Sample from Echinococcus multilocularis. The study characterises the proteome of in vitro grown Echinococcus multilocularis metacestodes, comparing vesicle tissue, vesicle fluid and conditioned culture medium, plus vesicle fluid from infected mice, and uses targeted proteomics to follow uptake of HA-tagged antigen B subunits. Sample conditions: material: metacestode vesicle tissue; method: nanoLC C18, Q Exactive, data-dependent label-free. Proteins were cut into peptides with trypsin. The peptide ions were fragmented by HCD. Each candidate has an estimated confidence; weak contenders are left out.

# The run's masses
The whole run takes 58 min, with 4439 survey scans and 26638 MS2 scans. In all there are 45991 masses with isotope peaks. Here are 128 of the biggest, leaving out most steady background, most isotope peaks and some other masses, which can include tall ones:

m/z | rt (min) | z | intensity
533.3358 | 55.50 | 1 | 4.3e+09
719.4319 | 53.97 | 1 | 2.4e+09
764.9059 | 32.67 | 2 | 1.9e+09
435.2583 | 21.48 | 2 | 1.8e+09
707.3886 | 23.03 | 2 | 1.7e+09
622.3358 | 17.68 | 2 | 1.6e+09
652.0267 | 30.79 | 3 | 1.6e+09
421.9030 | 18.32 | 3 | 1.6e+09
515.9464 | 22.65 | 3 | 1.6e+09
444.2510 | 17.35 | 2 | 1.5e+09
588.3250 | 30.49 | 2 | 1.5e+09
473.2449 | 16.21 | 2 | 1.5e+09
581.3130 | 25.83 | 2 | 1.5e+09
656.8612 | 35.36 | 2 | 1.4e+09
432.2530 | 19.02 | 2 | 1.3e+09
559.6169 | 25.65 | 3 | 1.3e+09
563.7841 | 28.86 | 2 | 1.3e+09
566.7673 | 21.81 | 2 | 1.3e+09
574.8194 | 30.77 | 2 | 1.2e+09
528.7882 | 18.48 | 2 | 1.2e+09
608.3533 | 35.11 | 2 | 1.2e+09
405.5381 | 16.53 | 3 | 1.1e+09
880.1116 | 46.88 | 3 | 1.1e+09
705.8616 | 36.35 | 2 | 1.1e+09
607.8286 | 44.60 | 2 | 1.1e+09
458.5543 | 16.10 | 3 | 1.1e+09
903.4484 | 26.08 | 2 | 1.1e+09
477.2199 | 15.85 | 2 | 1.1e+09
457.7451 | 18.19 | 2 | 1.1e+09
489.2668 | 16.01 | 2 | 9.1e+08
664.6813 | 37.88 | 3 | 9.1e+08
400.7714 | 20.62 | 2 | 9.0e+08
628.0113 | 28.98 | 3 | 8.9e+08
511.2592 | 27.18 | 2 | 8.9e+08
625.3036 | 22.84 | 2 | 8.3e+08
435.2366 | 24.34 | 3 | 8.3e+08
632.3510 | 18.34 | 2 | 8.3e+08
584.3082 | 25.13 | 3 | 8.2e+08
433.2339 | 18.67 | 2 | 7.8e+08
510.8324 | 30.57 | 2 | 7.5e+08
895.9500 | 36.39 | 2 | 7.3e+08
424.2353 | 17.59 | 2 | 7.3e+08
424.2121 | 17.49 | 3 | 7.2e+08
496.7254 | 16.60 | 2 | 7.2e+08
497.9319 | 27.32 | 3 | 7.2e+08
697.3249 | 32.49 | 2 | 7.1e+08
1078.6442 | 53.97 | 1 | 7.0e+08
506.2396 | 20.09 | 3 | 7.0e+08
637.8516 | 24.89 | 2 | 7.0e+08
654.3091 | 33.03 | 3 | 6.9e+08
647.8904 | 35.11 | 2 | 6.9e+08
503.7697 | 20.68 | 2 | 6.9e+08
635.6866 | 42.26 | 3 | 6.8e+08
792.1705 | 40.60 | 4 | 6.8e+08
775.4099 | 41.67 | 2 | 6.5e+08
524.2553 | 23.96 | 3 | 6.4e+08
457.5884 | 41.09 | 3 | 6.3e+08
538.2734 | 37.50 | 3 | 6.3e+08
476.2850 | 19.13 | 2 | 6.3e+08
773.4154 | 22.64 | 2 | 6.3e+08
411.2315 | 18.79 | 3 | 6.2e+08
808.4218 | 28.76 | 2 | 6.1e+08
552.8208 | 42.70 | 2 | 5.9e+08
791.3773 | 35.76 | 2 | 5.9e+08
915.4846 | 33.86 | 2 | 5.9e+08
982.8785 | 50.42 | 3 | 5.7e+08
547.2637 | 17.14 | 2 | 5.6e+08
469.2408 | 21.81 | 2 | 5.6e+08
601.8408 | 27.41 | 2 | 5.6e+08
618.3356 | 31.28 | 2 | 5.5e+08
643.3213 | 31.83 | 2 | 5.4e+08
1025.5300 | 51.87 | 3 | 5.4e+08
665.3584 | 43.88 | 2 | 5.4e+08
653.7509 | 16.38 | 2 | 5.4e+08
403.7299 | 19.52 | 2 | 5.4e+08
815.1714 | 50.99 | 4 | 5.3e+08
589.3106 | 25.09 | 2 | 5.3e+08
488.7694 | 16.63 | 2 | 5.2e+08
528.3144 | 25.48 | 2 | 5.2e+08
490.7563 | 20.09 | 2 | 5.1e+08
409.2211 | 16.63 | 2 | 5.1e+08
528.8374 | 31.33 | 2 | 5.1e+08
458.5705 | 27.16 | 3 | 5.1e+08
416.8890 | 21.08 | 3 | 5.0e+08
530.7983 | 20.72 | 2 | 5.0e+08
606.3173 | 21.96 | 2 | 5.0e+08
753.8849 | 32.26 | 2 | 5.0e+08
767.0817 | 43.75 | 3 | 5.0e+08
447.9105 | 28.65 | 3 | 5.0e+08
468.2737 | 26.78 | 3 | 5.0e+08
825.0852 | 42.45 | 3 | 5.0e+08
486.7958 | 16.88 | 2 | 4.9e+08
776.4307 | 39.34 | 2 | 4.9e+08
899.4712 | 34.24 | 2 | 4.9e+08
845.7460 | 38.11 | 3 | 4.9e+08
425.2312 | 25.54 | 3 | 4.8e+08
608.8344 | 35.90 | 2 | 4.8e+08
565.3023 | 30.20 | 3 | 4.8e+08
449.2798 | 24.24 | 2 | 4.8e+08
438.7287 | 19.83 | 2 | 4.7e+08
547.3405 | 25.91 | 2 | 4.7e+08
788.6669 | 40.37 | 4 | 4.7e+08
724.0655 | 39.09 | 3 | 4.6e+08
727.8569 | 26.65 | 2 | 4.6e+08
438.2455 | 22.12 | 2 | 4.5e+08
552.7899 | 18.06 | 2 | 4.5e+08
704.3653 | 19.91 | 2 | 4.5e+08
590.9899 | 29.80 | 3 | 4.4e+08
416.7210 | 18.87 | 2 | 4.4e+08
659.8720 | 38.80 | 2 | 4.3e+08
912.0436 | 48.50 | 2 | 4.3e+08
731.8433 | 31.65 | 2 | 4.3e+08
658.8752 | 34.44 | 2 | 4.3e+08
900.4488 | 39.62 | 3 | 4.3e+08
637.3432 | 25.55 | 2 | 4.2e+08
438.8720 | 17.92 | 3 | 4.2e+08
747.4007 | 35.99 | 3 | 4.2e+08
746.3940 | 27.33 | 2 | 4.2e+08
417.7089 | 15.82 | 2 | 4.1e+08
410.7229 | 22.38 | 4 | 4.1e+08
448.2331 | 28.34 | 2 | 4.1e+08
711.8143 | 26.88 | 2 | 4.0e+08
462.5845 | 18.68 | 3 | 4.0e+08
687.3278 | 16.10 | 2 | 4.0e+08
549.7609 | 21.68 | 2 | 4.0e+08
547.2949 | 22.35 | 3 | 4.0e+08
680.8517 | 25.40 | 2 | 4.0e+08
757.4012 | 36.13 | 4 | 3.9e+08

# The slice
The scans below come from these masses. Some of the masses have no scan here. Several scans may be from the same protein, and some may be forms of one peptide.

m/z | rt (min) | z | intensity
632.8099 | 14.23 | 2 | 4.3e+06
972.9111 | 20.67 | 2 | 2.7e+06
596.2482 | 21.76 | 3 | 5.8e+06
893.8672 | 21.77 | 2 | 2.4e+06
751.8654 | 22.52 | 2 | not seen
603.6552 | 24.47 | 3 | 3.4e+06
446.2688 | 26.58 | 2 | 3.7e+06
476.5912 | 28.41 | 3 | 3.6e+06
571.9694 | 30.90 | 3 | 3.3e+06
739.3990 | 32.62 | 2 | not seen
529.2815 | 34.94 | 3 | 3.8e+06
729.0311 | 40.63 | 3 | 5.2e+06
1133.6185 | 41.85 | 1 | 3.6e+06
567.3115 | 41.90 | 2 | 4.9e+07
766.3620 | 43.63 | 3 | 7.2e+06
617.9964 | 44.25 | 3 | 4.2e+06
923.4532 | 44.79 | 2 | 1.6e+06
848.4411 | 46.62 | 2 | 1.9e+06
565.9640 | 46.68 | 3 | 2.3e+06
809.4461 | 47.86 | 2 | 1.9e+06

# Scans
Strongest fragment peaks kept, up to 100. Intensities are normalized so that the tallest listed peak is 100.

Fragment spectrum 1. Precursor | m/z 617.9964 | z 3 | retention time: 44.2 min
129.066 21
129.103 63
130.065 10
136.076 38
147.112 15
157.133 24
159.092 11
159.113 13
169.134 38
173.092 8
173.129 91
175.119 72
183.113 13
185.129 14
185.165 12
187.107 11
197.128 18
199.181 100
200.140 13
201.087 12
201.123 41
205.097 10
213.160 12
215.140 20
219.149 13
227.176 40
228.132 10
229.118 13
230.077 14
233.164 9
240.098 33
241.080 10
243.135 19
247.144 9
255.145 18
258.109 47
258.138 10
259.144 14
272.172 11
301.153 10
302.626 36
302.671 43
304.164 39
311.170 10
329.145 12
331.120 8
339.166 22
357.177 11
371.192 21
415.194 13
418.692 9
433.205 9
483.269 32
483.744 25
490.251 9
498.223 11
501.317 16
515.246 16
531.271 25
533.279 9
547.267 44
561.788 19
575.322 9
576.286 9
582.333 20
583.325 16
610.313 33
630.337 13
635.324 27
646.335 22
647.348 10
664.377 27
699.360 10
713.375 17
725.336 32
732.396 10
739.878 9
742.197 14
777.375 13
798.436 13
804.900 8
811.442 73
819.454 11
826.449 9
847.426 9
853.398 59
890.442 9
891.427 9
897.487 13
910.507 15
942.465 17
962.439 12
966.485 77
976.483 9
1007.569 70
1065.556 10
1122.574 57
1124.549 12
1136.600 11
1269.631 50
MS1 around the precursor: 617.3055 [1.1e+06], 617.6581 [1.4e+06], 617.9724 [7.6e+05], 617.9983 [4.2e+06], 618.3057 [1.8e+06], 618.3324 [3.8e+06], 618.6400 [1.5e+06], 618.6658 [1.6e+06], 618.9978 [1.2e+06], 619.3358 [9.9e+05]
Best hit: ILEQVFGVIQDC[Carbamidomethyl]FKR (confidence 99%)
From: histidine--tRNA ligase (EmuJ_001008100, A0A068YCT0)
Annotated peaks:
y1	175.119
a2	199.181
b2	227.176
internal-VFG	304.164
internal-EQV-H2O	339.166
internal-EQV	357.177
internal-LEQ	371.192
y6-NH3++	418.692
y7++	483.744
y8++	533.279
y9++	561.788
y4	610.313
y10++	635.324
y5	725.336
y12-H2O++	739.878
y13-NH3++	804.900
y6	853.398
y7	966.485
y8	1065.556
y9	1122.574
y10	1269.631
Apparently also in the isolation window: SISVDNVEPVFYNLVR, charge 3, m/z 617.66; its peaks: b2 201.123, y4 501.317, y5 664.377, y6 811.442, y8 1007.569

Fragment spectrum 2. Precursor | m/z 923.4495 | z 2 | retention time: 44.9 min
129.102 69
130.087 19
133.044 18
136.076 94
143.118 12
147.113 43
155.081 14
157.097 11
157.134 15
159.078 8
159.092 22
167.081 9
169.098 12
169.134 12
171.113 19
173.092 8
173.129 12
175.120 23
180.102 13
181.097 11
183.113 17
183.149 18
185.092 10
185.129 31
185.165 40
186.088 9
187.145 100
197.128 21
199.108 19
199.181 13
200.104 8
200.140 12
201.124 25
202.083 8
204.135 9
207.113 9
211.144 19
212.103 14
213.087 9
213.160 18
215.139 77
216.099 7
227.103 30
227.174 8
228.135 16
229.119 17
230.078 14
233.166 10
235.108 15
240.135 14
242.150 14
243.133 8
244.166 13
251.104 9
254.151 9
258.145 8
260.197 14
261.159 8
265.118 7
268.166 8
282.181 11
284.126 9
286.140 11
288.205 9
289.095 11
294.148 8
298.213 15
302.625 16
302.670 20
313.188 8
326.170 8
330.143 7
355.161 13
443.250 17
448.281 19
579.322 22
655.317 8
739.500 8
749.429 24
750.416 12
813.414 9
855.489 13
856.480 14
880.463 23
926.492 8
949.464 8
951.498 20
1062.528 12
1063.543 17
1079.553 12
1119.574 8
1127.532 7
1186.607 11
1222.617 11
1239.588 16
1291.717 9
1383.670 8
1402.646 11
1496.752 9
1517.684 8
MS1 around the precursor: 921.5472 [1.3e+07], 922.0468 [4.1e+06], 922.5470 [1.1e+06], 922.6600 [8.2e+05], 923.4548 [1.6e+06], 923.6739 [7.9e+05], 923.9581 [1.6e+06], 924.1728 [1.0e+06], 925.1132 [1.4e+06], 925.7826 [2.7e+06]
Best hit: TLLDYC[Carbamidomethyl]QAMGIMSTLK with an M+1 precursor (confidence 99%)
From: histidine--tRNA ligase (EmuJ_001008100, A0A068YCT0)
Annotated peaks:
y1-H2O	129.102
y1-NH3	130.087
imm. C(cam)	133.044
imm. Y	136.076
y1	147.113
a2	187.145
b2-H2O	197.128
b2	215.139
y2	260.197
b4	443.250
y4	448.281
y5	579.322
y7	749.429
y8	880.463
y9	951.498
y10-NH3	1062.528
y10	1079.553
y11	1239.588
y12	1402.646
y13	1517.684

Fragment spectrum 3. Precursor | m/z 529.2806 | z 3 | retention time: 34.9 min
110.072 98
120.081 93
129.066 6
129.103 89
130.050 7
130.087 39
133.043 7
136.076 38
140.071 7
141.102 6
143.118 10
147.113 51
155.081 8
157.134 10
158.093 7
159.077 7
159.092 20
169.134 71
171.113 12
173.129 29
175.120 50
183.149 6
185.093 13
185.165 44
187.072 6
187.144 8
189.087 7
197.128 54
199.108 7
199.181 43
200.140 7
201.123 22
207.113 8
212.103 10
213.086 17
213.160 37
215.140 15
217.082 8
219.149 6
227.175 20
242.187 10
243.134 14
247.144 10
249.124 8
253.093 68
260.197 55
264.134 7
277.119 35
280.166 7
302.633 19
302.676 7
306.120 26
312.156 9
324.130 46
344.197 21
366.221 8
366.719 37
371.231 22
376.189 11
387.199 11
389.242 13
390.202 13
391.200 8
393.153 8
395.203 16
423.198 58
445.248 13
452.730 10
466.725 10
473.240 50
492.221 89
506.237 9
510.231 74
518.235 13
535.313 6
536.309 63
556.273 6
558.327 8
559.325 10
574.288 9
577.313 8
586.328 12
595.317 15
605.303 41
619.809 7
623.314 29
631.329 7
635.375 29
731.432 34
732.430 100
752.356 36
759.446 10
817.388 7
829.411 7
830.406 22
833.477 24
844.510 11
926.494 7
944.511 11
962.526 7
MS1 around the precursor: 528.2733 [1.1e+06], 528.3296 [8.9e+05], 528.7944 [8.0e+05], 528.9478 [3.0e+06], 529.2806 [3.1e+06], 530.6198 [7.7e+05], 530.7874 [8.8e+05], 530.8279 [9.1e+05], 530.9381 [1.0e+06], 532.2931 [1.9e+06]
Best hit: HDAVSIETPVFELK with an M+1 precursor (confidence 99%)
From: histidine--tRNA ligase (EmuJ_001008100, A0A068YCT0)
Annotated peaks:
imm. H	110.072
imm. F	120.081
y1-H2O	129.103
y1-NH3	130.087
internal-AV-CO	143.118
y1	147.113
internal-DA-CO	159.077
internal-PV-CO	169.134
internal-AV	171.113
internal-SI-CO	173.129
internal-DA	187.072
internal-PV	197.128
internal-TP	199.108
internal-SI	201.123
b4++	212.103
internal-IE-CO	215.140
internal-VF-CO	219.149
y2-H2O	242.187
internal-IE	243.134
internal-VF	247.144
internal-FE-CO	249.124
b2	253.093
y2	260.197
internal-FE	277.119
b3-H2O	306.120
b3	324.130
internal-PVF	344.197
y6++	366.719
y3-H2O	371.231
internal-VFE	376.189
y3	389.242
internal-FEL	390.202
a4	395.203
b4	423.198
internal-TPVF	445.248
b9-H2O++	466.725
internal-PVFE	473.240
b5-H2O	492.221
b5	510.231
y4	536.309
internal-PVFEL	586.328
a6	595.317
b6-H2O	605.303
b6	623.314
y5	635.375
y6	732.430
b7	752.356
y7	833.477
y8-H2O	944.511
y8	962.526

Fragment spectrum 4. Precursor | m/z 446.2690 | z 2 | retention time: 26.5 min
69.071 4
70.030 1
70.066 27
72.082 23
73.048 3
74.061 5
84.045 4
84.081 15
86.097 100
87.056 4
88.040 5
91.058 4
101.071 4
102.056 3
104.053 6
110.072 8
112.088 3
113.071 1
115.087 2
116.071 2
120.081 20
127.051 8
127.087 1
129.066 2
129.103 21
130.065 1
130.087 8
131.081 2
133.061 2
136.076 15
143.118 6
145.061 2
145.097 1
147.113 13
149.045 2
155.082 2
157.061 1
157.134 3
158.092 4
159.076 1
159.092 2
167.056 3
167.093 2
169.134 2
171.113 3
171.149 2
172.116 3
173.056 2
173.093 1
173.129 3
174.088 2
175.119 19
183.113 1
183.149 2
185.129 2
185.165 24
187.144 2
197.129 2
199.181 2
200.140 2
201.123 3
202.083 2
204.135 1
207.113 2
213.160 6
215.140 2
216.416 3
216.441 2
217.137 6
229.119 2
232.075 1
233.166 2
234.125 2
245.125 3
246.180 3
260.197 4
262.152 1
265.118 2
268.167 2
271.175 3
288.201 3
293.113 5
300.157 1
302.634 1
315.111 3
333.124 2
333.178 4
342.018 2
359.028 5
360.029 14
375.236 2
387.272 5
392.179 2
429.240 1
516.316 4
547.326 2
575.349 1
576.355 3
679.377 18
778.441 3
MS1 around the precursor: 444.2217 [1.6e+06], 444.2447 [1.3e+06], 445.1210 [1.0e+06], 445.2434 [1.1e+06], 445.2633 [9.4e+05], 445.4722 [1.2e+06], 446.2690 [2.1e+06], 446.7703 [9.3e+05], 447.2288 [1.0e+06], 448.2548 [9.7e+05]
Best hit: IVYEVLR (confidence 99%)
From: histidine--tRNA ligase (EmuJ_001008100, A0A068YCT0)
Annotated peaks:
imm. V	72.082
imm. E-H2O	84.045
imm. L/I	86.097
imm. E	102.056
imm. R-NH3	112.088
imm. Y	136.076
y1-NH3	158.092
y1	175.119
a2	185.165
internal-EV-CO	201.123
b2	213.160
internal-EV	229.119
internal-YE-CO	265.118
y2-NH3	271.175
y2	288.201
internal-YE	293.113
y3	387.272
internal-VYE	392.179
y4	516.316
y5	679.377
y6	778.441

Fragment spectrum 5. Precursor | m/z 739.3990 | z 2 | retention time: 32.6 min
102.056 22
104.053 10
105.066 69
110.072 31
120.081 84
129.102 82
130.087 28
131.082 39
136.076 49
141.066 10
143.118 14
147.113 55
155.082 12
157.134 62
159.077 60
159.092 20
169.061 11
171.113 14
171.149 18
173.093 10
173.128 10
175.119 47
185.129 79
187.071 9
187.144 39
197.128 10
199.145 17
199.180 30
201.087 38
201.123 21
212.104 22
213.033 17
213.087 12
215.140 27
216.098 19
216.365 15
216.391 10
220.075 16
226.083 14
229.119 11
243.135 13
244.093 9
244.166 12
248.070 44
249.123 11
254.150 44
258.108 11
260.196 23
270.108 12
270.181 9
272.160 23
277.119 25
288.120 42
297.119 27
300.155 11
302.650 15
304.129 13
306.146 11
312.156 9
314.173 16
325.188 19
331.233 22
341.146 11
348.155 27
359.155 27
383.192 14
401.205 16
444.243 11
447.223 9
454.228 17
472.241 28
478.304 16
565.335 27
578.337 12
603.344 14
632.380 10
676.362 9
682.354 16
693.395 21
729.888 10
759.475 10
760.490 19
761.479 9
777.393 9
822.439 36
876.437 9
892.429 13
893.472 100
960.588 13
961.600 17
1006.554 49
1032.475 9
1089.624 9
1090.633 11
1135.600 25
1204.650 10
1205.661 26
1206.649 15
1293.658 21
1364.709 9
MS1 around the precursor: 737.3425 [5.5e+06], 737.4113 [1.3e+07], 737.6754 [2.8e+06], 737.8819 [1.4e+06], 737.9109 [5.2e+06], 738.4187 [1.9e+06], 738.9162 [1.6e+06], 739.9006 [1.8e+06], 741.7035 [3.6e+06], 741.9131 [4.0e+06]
Best hit: IASAEIAEQSFALK (confidence 99%)
From: histidine--tRNA ligase (EmuJ_001008100, A0A068YCT0)
Annotated peaks:
imm. E	102.056
imm. F	120.081
y1-H2O	129.102
y1-NH3	130.087
y1	147.113
a2	157.134
b2	185.129
a3	244.166
b3-H2O	254.150
y2	260.196
internal-SAE-H2O	270.108
b3	272.160
internal-SAE	288.120
internal-SFA	306.146
internal-AEI	314.173
b4-H2O	325.188
y3	331.233
internal-ASAE	359.155
internal-SAEI	401.205
a5	444.243
b5-H2O	454.228
b5	472.241
y4	478.304
y5	565.335
y6-NH3	676.362
y6	693.395
y7	822.439
y8-NH3	876.437
y8	893.472
y9	1006.554
y10	1135.600
y11	1206.649
y12	1293.658
y13	1364.709

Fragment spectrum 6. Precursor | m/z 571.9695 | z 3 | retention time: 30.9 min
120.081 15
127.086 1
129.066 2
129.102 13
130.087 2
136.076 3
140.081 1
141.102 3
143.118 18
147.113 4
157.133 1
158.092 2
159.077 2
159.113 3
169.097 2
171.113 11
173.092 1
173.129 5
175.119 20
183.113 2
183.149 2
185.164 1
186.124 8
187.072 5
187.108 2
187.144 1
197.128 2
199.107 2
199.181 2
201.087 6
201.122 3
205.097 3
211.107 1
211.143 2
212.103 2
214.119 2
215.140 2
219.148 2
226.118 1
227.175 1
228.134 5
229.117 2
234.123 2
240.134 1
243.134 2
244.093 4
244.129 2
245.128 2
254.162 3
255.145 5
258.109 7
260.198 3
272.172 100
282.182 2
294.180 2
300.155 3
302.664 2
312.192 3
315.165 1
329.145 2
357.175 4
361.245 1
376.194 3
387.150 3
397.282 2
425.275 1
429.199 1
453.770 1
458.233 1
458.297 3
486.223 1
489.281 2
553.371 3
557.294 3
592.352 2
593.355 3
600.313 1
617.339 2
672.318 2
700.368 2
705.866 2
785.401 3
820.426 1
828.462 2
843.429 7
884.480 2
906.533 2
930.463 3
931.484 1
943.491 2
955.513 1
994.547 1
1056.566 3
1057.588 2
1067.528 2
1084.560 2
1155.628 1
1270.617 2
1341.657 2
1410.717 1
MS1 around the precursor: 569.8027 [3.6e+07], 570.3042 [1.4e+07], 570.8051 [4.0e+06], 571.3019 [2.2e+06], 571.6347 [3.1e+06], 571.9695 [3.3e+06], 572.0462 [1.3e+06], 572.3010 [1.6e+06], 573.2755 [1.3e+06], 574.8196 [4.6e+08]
Best hit: VAGEAEVLDKLEADPR with an M+2 precursor (confidence 99%)
From: histidine--tRNA ligase (EmuJ_001008100, A0A068YCT0)
Annotated peaks:
internal-AG	129.066
a2	143.118
y1-NH3	158.092
internal-GE-CO	159.077
b2	171.113
internal-EA-CO	173.092
y1	175.119
internal-GE	187.072
internal-EA	201.087
internal-EV-CO	201.122
internal-EV-H2O	211.107
internal-LE-CO	215.140
b3	228.134
internal-EV	229.117
internal-LE	243.134
internal-DK	244.129
y2-H2O	254.162
y2-NH3	255.145
internal-AGE	258.109
y2	272.172
internal-AEV	300.155
internal-AGEA	329.145
b4	357.175
internal-GEAE	387.150
internal-EAEV	429.199
y4	458.233
y6	700.368
y7	828.462
y8	943.491
y9	1056.566
y10	1155.628

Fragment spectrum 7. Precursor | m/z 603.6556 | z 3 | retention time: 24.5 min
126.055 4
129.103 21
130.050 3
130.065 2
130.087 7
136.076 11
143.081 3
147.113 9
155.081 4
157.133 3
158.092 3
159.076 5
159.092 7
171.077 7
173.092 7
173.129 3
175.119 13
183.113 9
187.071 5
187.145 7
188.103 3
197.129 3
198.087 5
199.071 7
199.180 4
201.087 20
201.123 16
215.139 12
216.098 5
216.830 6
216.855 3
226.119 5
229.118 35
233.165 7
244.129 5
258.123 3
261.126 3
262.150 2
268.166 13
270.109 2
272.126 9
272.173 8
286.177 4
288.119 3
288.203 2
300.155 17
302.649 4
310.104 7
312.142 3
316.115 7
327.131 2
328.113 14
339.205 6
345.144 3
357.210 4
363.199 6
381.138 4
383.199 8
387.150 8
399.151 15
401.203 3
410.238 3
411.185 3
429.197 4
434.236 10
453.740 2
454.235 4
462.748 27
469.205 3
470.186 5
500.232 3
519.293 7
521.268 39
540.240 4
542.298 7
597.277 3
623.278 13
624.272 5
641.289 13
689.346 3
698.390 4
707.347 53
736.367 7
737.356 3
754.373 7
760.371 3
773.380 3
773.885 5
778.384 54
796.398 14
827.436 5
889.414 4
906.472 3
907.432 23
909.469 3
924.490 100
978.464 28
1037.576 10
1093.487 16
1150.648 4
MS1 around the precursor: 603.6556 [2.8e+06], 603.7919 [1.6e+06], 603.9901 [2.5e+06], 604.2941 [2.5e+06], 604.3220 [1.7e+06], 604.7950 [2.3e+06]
Best hit: QSEAAATLIPERPPNSK (confidence 99%)
From: histidine--tRNA ligase (EmuJ_001008100, A0A068YCT0)
Annotated peaks:
y1-H2O	129.103
y1-NH3	130.087
y1	147.113
a2	188.103
b2-H2O	198.087
b2-NH3	199.071
b2	216.098
internal-AAT-H2O	226.119
internal-AAT	244.129
internal-ATL-H2O	268.166
internal-SEA-H2O	270.109
internal-EAA	272.126
internal-ATL	286.177
internal-SEA	288.119
b3-H2O	327.131
b3-NH3	328.113
b3	345.144
b4-NH3	399.151
y8-H2O++	453.740
y8-NH3++	454.235
y8++	462.748
b5-H2O	469.205
b5-NH3	470.186
y9++	519.293
b6-H2O	540.240
y5	542.298
b7-H2O	641.289
y6	698.390
b8-H2O	754.373
y7	827.436
y8-H2O	906.472
y8	924.490
y9	1037.576
y10	1150.648
Apparently also in the isolation window: LDAEAWSATSR, charge 2, m/z 603.79; its peaks: y1 175.119, b2 229.118, y2 262.150, b3 300.155, y3 363.199, b4 429.197, y4 434.236, b5 500.232, y5 521.268, y6 707.347, y7 778.384, y8 907.432, y9 978.464, y10 1093.487

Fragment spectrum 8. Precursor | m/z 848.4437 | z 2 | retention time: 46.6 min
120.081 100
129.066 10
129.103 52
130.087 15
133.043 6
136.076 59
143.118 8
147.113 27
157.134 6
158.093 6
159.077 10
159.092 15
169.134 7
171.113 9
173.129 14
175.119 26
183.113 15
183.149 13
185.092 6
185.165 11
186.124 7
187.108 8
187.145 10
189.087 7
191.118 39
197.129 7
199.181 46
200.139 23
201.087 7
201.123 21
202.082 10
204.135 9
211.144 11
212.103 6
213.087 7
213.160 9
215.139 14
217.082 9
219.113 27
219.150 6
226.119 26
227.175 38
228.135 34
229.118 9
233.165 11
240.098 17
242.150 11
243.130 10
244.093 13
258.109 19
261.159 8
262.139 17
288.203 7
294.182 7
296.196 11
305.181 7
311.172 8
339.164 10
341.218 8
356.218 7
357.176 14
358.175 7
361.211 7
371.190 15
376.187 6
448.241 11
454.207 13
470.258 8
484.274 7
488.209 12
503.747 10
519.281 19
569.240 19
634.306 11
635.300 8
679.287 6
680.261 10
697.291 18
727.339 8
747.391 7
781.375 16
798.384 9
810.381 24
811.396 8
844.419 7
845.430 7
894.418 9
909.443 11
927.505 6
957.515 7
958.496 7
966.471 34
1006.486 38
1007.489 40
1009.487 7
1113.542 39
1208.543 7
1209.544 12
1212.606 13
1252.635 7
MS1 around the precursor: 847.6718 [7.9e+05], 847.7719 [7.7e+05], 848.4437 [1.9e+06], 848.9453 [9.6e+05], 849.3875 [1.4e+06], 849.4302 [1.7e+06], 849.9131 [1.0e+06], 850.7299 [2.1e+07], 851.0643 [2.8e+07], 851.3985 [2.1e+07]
Compared with scan 1, the neutral mass is about 156.09 Da lighter. Shared peaks include that scan's b2. Shifted by that mass: that scan's y4 to 454.207 (y3 here), y5 to 569.240 (y4 here), y6 to 697.291 (y5 here), y7 to 810.381 (y6 here), y8 to 909.443 (y7 here).
Best hit: ILEQVFGVIQDC[Carbamidomethyl]FK (confidence 99%)
From: histidine--tRNA ligase (EmuJ_001008100, A0A068YCT0)
Annotated peaks:
imm. F	120.081
y1-H2O	129.103
y1-NH3	130.087
imm. C(cam)	133.043
y1	147.113
a2	199.181
b2	227.175
y2	294.182
internal-EQV-H2O	339.164
internal-VIQ	341.218
b3	356.218
internal-EQV	357.176
internal-LEQ	371.190
y3	454.207
internal-LEQV	470.258
b4	484.274
y4	569.240
y5-H2O	679.287
y5-NH3	680.261
y5	697.291
y6	810.381
y7	909.443
y8	966.471
y9	1113.542
y10	1212.606
Apparently also in the isolation window: LDFVDVATGSLGQGLSNAAGMAYTGK, charge 3, m/z 848.42; its peaks: y2 204.135, b2 229.118, y3 305.181, b3 376.187, y7 727.339, y8 798.384

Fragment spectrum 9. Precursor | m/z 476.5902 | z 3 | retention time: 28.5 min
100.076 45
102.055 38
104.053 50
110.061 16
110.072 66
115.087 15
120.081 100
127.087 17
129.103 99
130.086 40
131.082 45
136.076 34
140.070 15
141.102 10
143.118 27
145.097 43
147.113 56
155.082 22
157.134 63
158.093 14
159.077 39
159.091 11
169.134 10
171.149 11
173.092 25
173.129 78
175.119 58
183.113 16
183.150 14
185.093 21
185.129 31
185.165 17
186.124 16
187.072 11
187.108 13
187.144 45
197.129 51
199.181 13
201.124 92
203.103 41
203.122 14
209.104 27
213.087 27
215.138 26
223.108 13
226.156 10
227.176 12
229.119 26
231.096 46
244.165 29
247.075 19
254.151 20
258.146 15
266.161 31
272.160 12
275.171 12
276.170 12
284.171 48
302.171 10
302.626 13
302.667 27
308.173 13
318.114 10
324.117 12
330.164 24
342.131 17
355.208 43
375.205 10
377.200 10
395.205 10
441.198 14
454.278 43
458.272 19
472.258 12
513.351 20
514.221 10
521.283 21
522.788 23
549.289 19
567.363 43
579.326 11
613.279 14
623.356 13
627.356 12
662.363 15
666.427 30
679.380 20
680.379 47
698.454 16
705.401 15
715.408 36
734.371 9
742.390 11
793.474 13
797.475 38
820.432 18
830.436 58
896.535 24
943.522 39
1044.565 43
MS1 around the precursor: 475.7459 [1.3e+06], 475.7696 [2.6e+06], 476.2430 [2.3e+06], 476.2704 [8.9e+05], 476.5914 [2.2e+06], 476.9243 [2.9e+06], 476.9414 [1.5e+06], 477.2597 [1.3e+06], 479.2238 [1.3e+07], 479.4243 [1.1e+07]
Best hit: ATETEVMVIVAHK (confidence 99%)
From: histidine--tRNA ligase (EmuJ_001008100, A0A068YCT0)
Annotated peaks:
imm. E	102.055
imm. M	104.053
imm. H	110.072
y1-H2O	129.103
y1-NH3	130.086
a2	145.097
y1	147.113
b2-H2O	155.082
b2	173.092
y2-H2O	266.161
y2	284.171
internal-VAH	308.173
internal-TEV	330.164
y3	355.208
y4	454.278
b5-H2O	514.221
y5	567.363
b6-H2O	613.279
y6	666.427
y7	797.475
y8	896.535
Apparently also in the isolation window: IASLTLDSDRLPK, charge 3, m/z 476.94; its peaks: b2 185.129, y2 244.165, b3 272.160, y4 513.351, y6 715.408, y7 830.436, y8 943.522, y9 1044.565

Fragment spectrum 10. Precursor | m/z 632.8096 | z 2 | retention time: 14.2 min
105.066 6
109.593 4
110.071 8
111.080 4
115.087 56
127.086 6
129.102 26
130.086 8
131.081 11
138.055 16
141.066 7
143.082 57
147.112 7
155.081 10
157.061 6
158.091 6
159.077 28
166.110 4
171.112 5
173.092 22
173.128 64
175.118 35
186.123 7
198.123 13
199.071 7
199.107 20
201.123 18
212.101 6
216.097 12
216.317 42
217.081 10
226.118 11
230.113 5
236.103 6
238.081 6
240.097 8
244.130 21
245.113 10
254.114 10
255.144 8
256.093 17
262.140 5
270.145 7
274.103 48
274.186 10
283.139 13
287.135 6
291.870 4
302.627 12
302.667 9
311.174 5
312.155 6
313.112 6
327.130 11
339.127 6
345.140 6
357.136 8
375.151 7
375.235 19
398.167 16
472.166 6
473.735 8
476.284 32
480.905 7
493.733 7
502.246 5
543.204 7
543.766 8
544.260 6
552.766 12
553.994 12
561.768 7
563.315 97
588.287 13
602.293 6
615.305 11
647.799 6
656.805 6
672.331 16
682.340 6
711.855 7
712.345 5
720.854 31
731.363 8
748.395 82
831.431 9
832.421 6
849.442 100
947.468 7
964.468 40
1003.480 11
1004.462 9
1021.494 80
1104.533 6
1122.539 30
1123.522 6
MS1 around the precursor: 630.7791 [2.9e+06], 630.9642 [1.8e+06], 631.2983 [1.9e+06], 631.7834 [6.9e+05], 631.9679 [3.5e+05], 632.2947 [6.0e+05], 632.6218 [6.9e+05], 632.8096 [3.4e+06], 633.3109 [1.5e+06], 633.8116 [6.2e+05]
Best hit: AATGDTNASTTVR (confidence 99%)
From: histidine--tRNA ligase (EmuJ_001008100, A0A068YCT0)
Annotated peaks:
a2	115.087
internal-TG-CO	131.081
internal-TG-H2O	141.066
b2	143.082
internal-AT-H2O	155.081
y1-NH3	158.091
internal-TG	159.077
internal-AT	173.092
internal-TV-CO	173.128
y1	175.118
internal-DT-H2O	199.071
internal-TV	201.123
internal-ATG-H2O	212.101
internal-TN	216.097
internal-DT	217.081
b3-H2O	226.118
internal-ATG	230.113
b3	244.130
internal-TGD-H2O	256.093
internal-TGD	274.103
y2	274.186
b4-H2O	283.139
internal-TNA	287.135
internal-ATGD	345.140
internal-TGDT	375.151
y3	375.235
b5-H2O	398.167
y9-H2O++	473.735
y4	476.284
y10-H2O++	502.246
y11-H2O++	552.766
y11++	561.768
y5	563.315
y12-H2O++	588.287
y7-NH3	731.363
y7	748.395
y8-H2O	831.431
y8-NH3	832.421
y8	849.442
y9	964.468
y10-H2O	1003.480
y10-NH3	1004.462
y10	1021.494
y11-H2O	1104.533
y11	1122.539

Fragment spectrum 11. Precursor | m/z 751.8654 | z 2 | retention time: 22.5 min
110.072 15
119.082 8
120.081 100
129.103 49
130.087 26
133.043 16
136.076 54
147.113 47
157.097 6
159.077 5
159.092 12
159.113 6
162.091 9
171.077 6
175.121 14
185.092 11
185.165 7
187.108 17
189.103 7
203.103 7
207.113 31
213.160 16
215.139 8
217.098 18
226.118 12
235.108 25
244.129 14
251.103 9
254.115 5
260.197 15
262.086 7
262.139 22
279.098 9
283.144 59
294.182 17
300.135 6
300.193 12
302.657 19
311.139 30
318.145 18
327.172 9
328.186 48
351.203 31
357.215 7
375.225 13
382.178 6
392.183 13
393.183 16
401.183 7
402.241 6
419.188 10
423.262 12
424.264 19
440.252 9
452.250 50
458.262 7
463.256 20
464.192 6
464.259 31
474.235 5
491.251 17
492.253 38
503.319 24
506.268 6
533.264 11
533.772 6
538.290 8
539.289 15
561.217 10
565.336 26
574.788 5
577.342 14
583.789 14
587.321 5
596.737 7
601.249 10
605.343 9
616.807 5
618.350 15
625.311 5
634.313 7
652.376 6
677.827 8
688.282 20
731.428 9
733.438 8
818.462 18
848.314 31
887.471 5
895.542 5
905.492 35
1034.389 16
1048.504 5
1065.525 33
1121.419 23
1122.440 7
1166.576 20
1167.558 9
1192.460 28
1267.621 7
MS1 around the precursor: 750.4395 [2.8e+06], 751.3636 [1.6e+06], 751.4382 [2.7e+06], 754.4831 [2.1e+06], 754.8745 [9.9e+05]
Best hit: FSTTC[Carbamidomethyl]SSIDKLDK with an M+1 precursor (confidence 99%)
From: histidine--tRNA ligase (EmuJ_001008100, A0A068YCT0)
Annotated peaks:
imm. F	120.081
y1-H2O	129.103
y1-NH3	130.087
imm. C(cam)	133.043
y1	147.113
a2	207.113
b2-H2O	217.098
b2	235.108
y2-H2O	244.129
y2	262.139
b3-H2O	318.145
y3-H2O	357.215
y3	375.225
b4-H2O	419.188
y4	503.319
y9++	533.264
y10-H2O++	574.788
y10++	583.789
y5	618.350
y11-H2O++	625.311
y11++	634.313
y12++	677.827
y6	731.428
y7	818.462
y8	905.492
y9-NH3	1048.504
y9	1065.525
y10	1166.576
y11	1267.621

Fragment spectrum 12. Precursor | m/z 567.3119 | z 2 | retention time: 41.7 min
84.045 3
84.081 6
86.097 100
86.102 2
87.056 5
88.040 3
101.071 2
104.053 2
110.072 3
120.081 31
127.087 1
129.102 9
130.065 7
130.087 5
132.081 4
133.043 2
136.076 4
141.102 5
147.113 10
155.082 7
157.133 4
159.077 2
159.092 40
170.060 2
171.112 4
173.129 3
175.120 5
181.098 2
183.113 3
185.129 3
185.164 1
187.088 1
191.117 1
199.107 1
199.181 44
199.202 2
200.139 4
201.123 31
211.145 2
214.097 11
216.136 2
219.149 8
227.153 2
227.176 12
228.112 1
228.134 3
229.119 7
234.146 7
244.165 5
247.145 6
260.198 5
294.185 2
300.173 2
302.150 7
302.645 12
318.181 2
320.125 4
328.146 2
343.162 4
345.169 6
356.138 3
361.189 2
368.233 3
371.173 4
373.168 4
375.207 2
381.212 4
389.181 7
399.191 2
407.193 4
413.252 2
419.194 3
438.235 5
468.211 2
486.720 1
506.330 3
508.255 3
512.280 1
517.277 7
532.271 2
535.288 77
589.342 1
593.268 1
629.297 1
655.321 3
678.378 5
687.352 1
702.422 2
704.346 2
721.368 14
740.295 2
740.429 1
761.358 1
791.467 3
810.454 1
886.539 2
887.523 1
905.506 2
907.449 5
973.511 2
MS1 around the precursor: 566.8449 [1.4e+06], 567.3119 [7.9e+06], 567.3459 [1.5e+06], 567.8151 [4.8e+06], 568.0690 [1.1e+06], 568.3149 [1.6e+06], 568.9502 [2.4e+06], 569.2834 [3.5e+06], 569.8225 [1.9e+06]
Best hit: DLNLGDFVIK (confidence 99%)
From: histidine--tRNA ligase (EmuJ_001008100, A0A068YCT0)
Annotated peaks:
imm. K-NH3	84.081
imm. L/I	86.097
imm. N	87.056
a1	88.040
imm. F	120.081
y1-H2O	129.102
y1-NH3	130.087
y1	147.113
a2	201.123
b2	229.119
y2	260.198
internal-GDF	320.125
b3	343.162
internal-GDFV	419.194
b4-H2O	438.235
y4	506.330
y6	678.378
y7	791.467
y8	905.506

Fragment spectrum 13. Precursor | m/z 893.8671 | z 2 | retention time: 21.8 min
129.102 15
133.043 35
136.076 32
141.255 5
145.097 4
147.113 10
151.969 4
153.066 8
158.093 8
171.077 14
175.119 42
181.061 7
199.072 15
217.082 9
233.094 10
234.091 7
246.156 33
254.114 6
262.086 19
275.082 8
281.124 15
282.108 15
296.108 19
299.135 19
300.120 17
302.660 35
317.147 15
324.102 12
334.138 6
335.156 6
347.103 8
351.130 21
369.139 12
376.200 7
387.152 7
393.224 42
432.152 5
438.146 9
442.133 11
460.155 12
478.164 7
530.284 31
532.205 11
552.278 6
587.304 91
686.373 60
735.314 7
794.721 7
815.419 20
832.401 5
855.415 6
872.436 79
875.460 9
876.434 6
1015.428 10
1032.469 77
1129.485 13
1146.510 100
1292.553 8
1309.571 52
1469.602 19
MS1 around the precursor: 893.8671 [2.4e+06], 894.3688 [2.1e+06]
Best hit: ESTC[Carbamidomethyl]YNC[Carbamidomethyl]GEVGHFAR (confidence 99%)
From: Universal minicircle sequence binding protein UMSBP (EmuJ_000891600, A0A068Y907)
Annotated peaks:
imm. C(cam)	133.043
imm. Y	136.076
y1-NH3	158.093
y1	175.119
b2-H2O	199.072
b2	217.082
internal-TC[Carbamidomethyl]-CO	234.091
y2	246.156
internal-TC[Carbamidomethyl]	262.086
internal-NC[Carbamidomethyl]	275.082
internal-C[Carbamidomethyl]Y-CO	296.108
b3-H2O	300.120
internal-C[Carbamidomethyl]Y	324.102
internal-C[Carbamidomethyl]GE	347.103
y3-NH3	376.200
y3	393.224
internal-C[Carbamidomethyl]YN	438.146
b4	478.164
y4	530.284
y5	587.304
y6	686.373
y7	815.419
y8-NH3	855.415
y8	872.436
y9	1032.469
y10-NH3	1129.485
y10	1146.510
y11-NH3	1292.553
y11	1309.571
y12	1469.602

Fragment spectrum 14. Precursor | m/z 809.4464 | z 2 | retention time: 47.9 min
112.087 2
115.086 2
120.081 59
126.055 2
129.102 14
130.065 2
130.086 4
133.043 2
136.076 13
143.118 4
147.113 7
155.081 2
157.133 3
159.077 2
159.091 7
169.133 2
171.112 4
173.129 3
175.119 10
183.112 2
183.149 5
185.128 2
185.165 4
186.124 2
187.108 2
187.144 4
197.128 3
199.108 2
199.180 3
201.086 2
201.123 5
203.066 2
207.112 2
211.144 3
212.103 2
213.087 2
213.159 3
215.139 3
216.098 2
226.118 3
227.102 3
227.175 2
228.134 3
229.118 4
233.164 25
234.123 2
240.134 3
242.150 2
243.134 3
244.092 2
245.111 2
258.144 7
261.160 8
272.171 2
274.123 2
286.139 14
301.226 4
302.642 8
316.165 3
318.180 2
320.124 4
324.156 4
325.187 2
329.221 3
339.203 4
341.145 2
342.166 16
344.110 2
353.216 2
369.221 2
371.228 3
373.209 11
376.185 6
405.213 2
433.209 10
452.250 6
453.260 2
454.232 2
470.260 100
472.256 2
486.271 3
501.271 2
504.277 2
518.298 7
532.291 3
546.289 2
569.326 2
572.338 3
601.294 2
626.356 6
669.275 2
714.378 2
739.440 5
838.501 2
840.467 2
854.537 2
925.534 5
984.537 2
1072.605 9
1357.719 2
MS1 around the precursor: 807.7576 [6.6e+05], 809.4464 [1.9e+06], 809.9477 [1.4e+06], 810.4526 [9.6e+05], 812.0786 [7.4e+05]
Best hit: FLDGIFSVIGVPPEK (confidence 99%)
From: histidine--tRNA ligase (EmuJ_001008100, A0A068YCT0)
Annotated peaks:
imm. F	120.081
y1-H2O	129.102
y1-NH3	130.086
internal-GI-CO	143.118
y1	147.113
internal-VP-CO	169.133
internal-GI	171.112
internal-VI-CO	185.165
internal-SV	187.108
internal-VP	197.128
internal-PE-CO	199.108
internal-LD-CO	201.123
internal-VI	213.159
internal-PE	227.102
internal-LD	229.118
a2	233.164
y2-H2O	258.144
b2	261.160
internal-LDG	286.139
internal-GIF	318.180
internal-PPE	324.156
y3	373.209
b3	376.185
a4	405.213
b4	433.209
y4-H2O	452.250
y4	470.260
a5	518.298
b5	546.289
y5	569.326
y6	626.356
y7	739.440
y8	838.501
y9	925.534
y10	1072.605
y13	1357.719

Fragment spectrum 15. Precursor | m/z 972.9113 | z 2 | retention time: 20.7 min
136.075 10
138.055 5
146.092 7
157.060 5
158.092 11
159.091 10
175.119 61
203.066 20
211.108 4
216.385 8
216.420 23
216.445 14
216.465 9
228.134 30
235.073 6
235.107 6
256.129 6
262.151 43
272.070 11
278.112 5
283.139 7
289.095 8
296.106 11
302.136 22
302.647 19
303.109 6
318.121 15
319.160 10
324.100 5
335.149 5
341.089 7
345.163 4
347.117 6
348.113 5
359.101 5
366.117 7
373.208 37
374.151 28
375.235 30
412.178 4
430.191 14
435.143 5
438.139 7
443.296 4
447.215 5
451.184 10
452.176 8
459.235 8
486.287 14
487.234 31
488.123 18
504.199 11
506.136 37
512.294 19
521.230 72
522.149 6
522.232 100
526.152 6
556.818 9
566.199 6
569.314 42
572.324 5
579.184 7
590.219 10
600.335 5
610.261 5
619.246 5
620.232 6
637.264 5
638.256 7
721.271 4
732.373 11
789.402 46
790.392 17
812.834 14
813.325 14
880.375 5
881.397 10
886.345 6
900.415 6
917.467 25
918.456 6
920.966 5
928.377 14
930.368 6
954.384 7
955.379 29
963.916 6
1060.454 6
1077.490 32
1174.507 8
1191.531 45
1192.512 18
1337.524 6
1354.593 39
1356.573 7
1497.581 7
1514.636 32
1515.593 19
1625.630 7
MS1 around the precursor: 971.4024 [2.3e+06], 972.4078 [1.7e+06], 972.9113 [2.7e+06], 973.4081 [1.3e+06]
Best hit: SDVQC[Carbamidomethyl]YNC[Carbamidomethyl]QGYGHISR with an M+1 precursor (confidence 99%)
From: Universal minicircle sequence binding protein UMSBP (EmuJ_000891600, A0A068Y907)
Annotated peaks:
imm. Y	136.075
y1-NH3	158.092
y1	175.119
b2	203.066
y2	262.151
internal-GYG	278.112
b3	302.136
y3	375.235
b4-H2O	412.178
b4	430.191
y8++	459.235
y4	512.294
internal-QC[Carbamidomethyl]YN	566.199
y5	569.314
b5	590.219
y6	732.373
y7	789.402
y13-H2O++	812.834
y13-NH3++	813.325
y8	917.467
y9-NH3	1060.454
y9	1077.490
y10-NH3	1174.507
y10	1191.531
y11	1354.593
y12-NH3	1497.581
y12	1514.636

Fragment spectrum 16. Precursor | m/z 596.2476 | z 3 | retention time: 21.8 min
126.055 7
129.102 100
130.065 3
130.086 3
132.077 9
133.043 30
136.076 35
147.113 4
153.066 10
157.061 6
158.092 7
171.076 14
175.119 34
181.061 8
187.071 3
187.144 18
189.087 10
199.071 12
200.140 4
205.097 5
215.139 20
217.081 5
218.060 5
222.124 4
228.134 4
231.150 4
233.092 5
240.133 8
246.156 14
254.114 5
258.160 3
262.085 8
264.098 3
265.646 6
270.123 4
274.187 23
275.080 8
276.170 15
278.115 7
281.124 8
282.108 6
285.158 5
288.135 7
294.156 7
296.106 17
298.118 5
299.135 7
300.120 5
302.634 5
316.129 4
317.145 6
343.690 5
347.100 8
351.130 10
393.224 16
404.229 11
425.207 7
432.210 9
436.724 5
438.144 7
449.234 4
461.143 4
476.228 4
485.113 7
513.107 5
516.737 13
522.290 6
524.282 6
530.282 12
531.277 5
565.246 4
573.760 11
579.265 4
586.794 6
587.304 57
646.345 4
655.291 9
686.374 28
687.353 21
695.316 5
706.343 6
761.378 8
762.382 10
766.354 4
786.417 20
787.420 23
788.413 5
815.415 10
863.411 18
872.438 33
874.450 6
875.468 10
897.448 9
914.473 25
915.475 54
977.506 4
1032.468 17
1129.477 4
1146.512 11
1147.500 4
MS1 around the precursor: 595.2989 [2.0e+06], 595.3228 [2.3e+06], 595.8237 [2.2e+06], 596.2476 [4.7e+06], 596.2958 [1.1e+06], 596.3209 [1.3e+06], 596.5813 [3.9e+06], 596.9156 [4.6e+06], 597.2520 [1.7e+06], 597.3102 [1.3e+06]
The same neutral mass as scan 13, at another charge and at about the same time. The peaks in common include scan 13's y3, y4, y5, y6, y7, y8, y9 and y10.
Best hit: ESTC[Carbamidomethyl]YNC[Carbamidomethyl]GEVGHFAR (confidence 99%)
From: Universal minicircle sequence binding protein UMSBP (EmuJ_000891600, A0A068Y907)
Annotated peaks:
imm. C(cam)	133.043
imm. Y	136.076
y1-NH3	158.092
y1	175.119
a2	189.087
b2-H2O	199.071
b2	217.081
y2	246.156
y4++	265.646
y5++	294.156
b3-H2O	300.120
y6++	343.690
internal-C[Carbamidomethyl]GE	347.100
y3	393.224
y8++	436.724
internal-C[Carbamidomethyl]YN	438.144
internal-NC[Carbamidomethyl]GE	461.143
y9++	516.737
y4	530.282
y10-NH3++	565.246
y10++	573.760
y5	587.304
y11++	655.291
y6	686.374
y7	815.415
y8	872.438
y9	1032.468
y10-NH3	1129.477
y10	1146.512

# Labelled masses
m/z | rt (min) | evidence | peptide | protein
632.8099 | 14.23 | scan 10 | AATGDTNASTTVR | histidine--tRNA ligase (A0A068YCT0)
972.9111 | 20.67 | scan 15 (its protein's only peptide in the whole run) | SDVQC[Carbamidomethyl]YNC[Carbamidomethyl]QGYGHISR with an M+1 precursor | Universal minicircle sequence binding protein UMSBP (A0A068Y907) (rests on one peptide)
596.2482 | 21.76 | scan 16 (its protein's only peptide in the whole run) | ESTC[Carbamidomethyl]YNC[Carbamidomethyl]GEVGHFAR | Universal minicircle sequence binding protein UMSBP (A0A068Y907) (rests on one peptide)
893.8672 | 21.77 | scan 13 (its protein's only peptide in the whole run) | ESTC[Carbamidomethyl]YNC[Carbamidomethyl]GEVGHFAR | Universal minicircle sequence binding protein UMSBP (A0A068Y907) (rests on one peptide)
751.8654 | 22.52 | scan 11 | FSTTC[Carbamidomethyl]SSIDKLDK with an M+1 precursor | histidine--tRNA ligase (A0A068YCT0)
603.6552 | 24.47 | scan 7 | QSEAAATLIPERPPNSK | histidine--tRNA ligase (A0A068YCT0)
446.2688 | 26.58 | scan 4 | IVYEVLR | histidine--tRNA ligase (A0A068YCT0)
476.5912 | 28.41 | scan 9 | ATETEVMVIVAHK | histidine--tRNA ligase (A0A068YCT0)
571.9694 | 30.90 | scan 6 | VAGEAEVLDKLEADPR with an M+2 precursor | histidine--tRNA ligase (A0A068YCT0)
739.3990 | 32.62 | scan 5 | IASAEIAEQSFALK | histidine--tRNA ligase (A0A068YCT0)
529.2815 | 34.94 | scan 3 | HDAVSIETPVFELK with an M+1 precursor | histidine--tRNA ligase (A0A068YCT0)
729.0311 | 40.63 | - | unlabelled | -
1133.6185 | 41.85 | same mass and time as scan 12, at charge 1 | DLNLGDFVIK | histidine--tRNA ligase (A0A068YCT0)
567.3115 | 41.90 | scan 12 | DLNLGDFVIK | histidine--tRNA ligase (A0A068YCT0)
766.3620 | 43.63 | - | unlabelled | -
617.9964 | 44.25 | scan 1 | ILEQVFGVIQDC[Carbamidomethyl]FKR | histidine--tRNA ligase (A0A068YCT0)
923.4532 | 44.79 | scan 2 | TLLDYC[Carbamidomethyl]QAMGIMSTLK with an M+1 precursor | histidine--tRNA ligase (A0A068YCT0)
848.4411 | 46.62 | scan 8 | ILEQVFGVIQDC[Carbamidomethyl]FK | histidine--tRNA ligase (A0A068YCT0)
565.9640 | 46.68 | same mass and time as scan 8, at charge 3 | ILEQVFGVIQDC[Carbamidomethyl]FK | histidine--tRNA ligase (A0A068YCT0)
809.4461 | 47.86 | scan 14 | FLDGIFSVIGVPPEK | histidine--tRNA ligase (A0A068YCT0)

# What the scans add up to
- Scans 1, 2, 3, 4, 5, 6, 7, 8, 9, 10, 11, 12 and 14: 13 peptides of histidine--tRNA ligase (EmuJ_001008100, A0A068YCT0). These scans cover residues 41-54, 69-97, 191-207, 213-240, 269-284, 300-315, 346-362 and 434-459 of its 552 residues.
- Scans 13, 15 and 16: 2 peptides of Universal minicircle sequence binding protein UMSBP (EmuJ_000891600, A0A068Y907). These scans cover residues 53-67 and 82-97 of its 105 residues.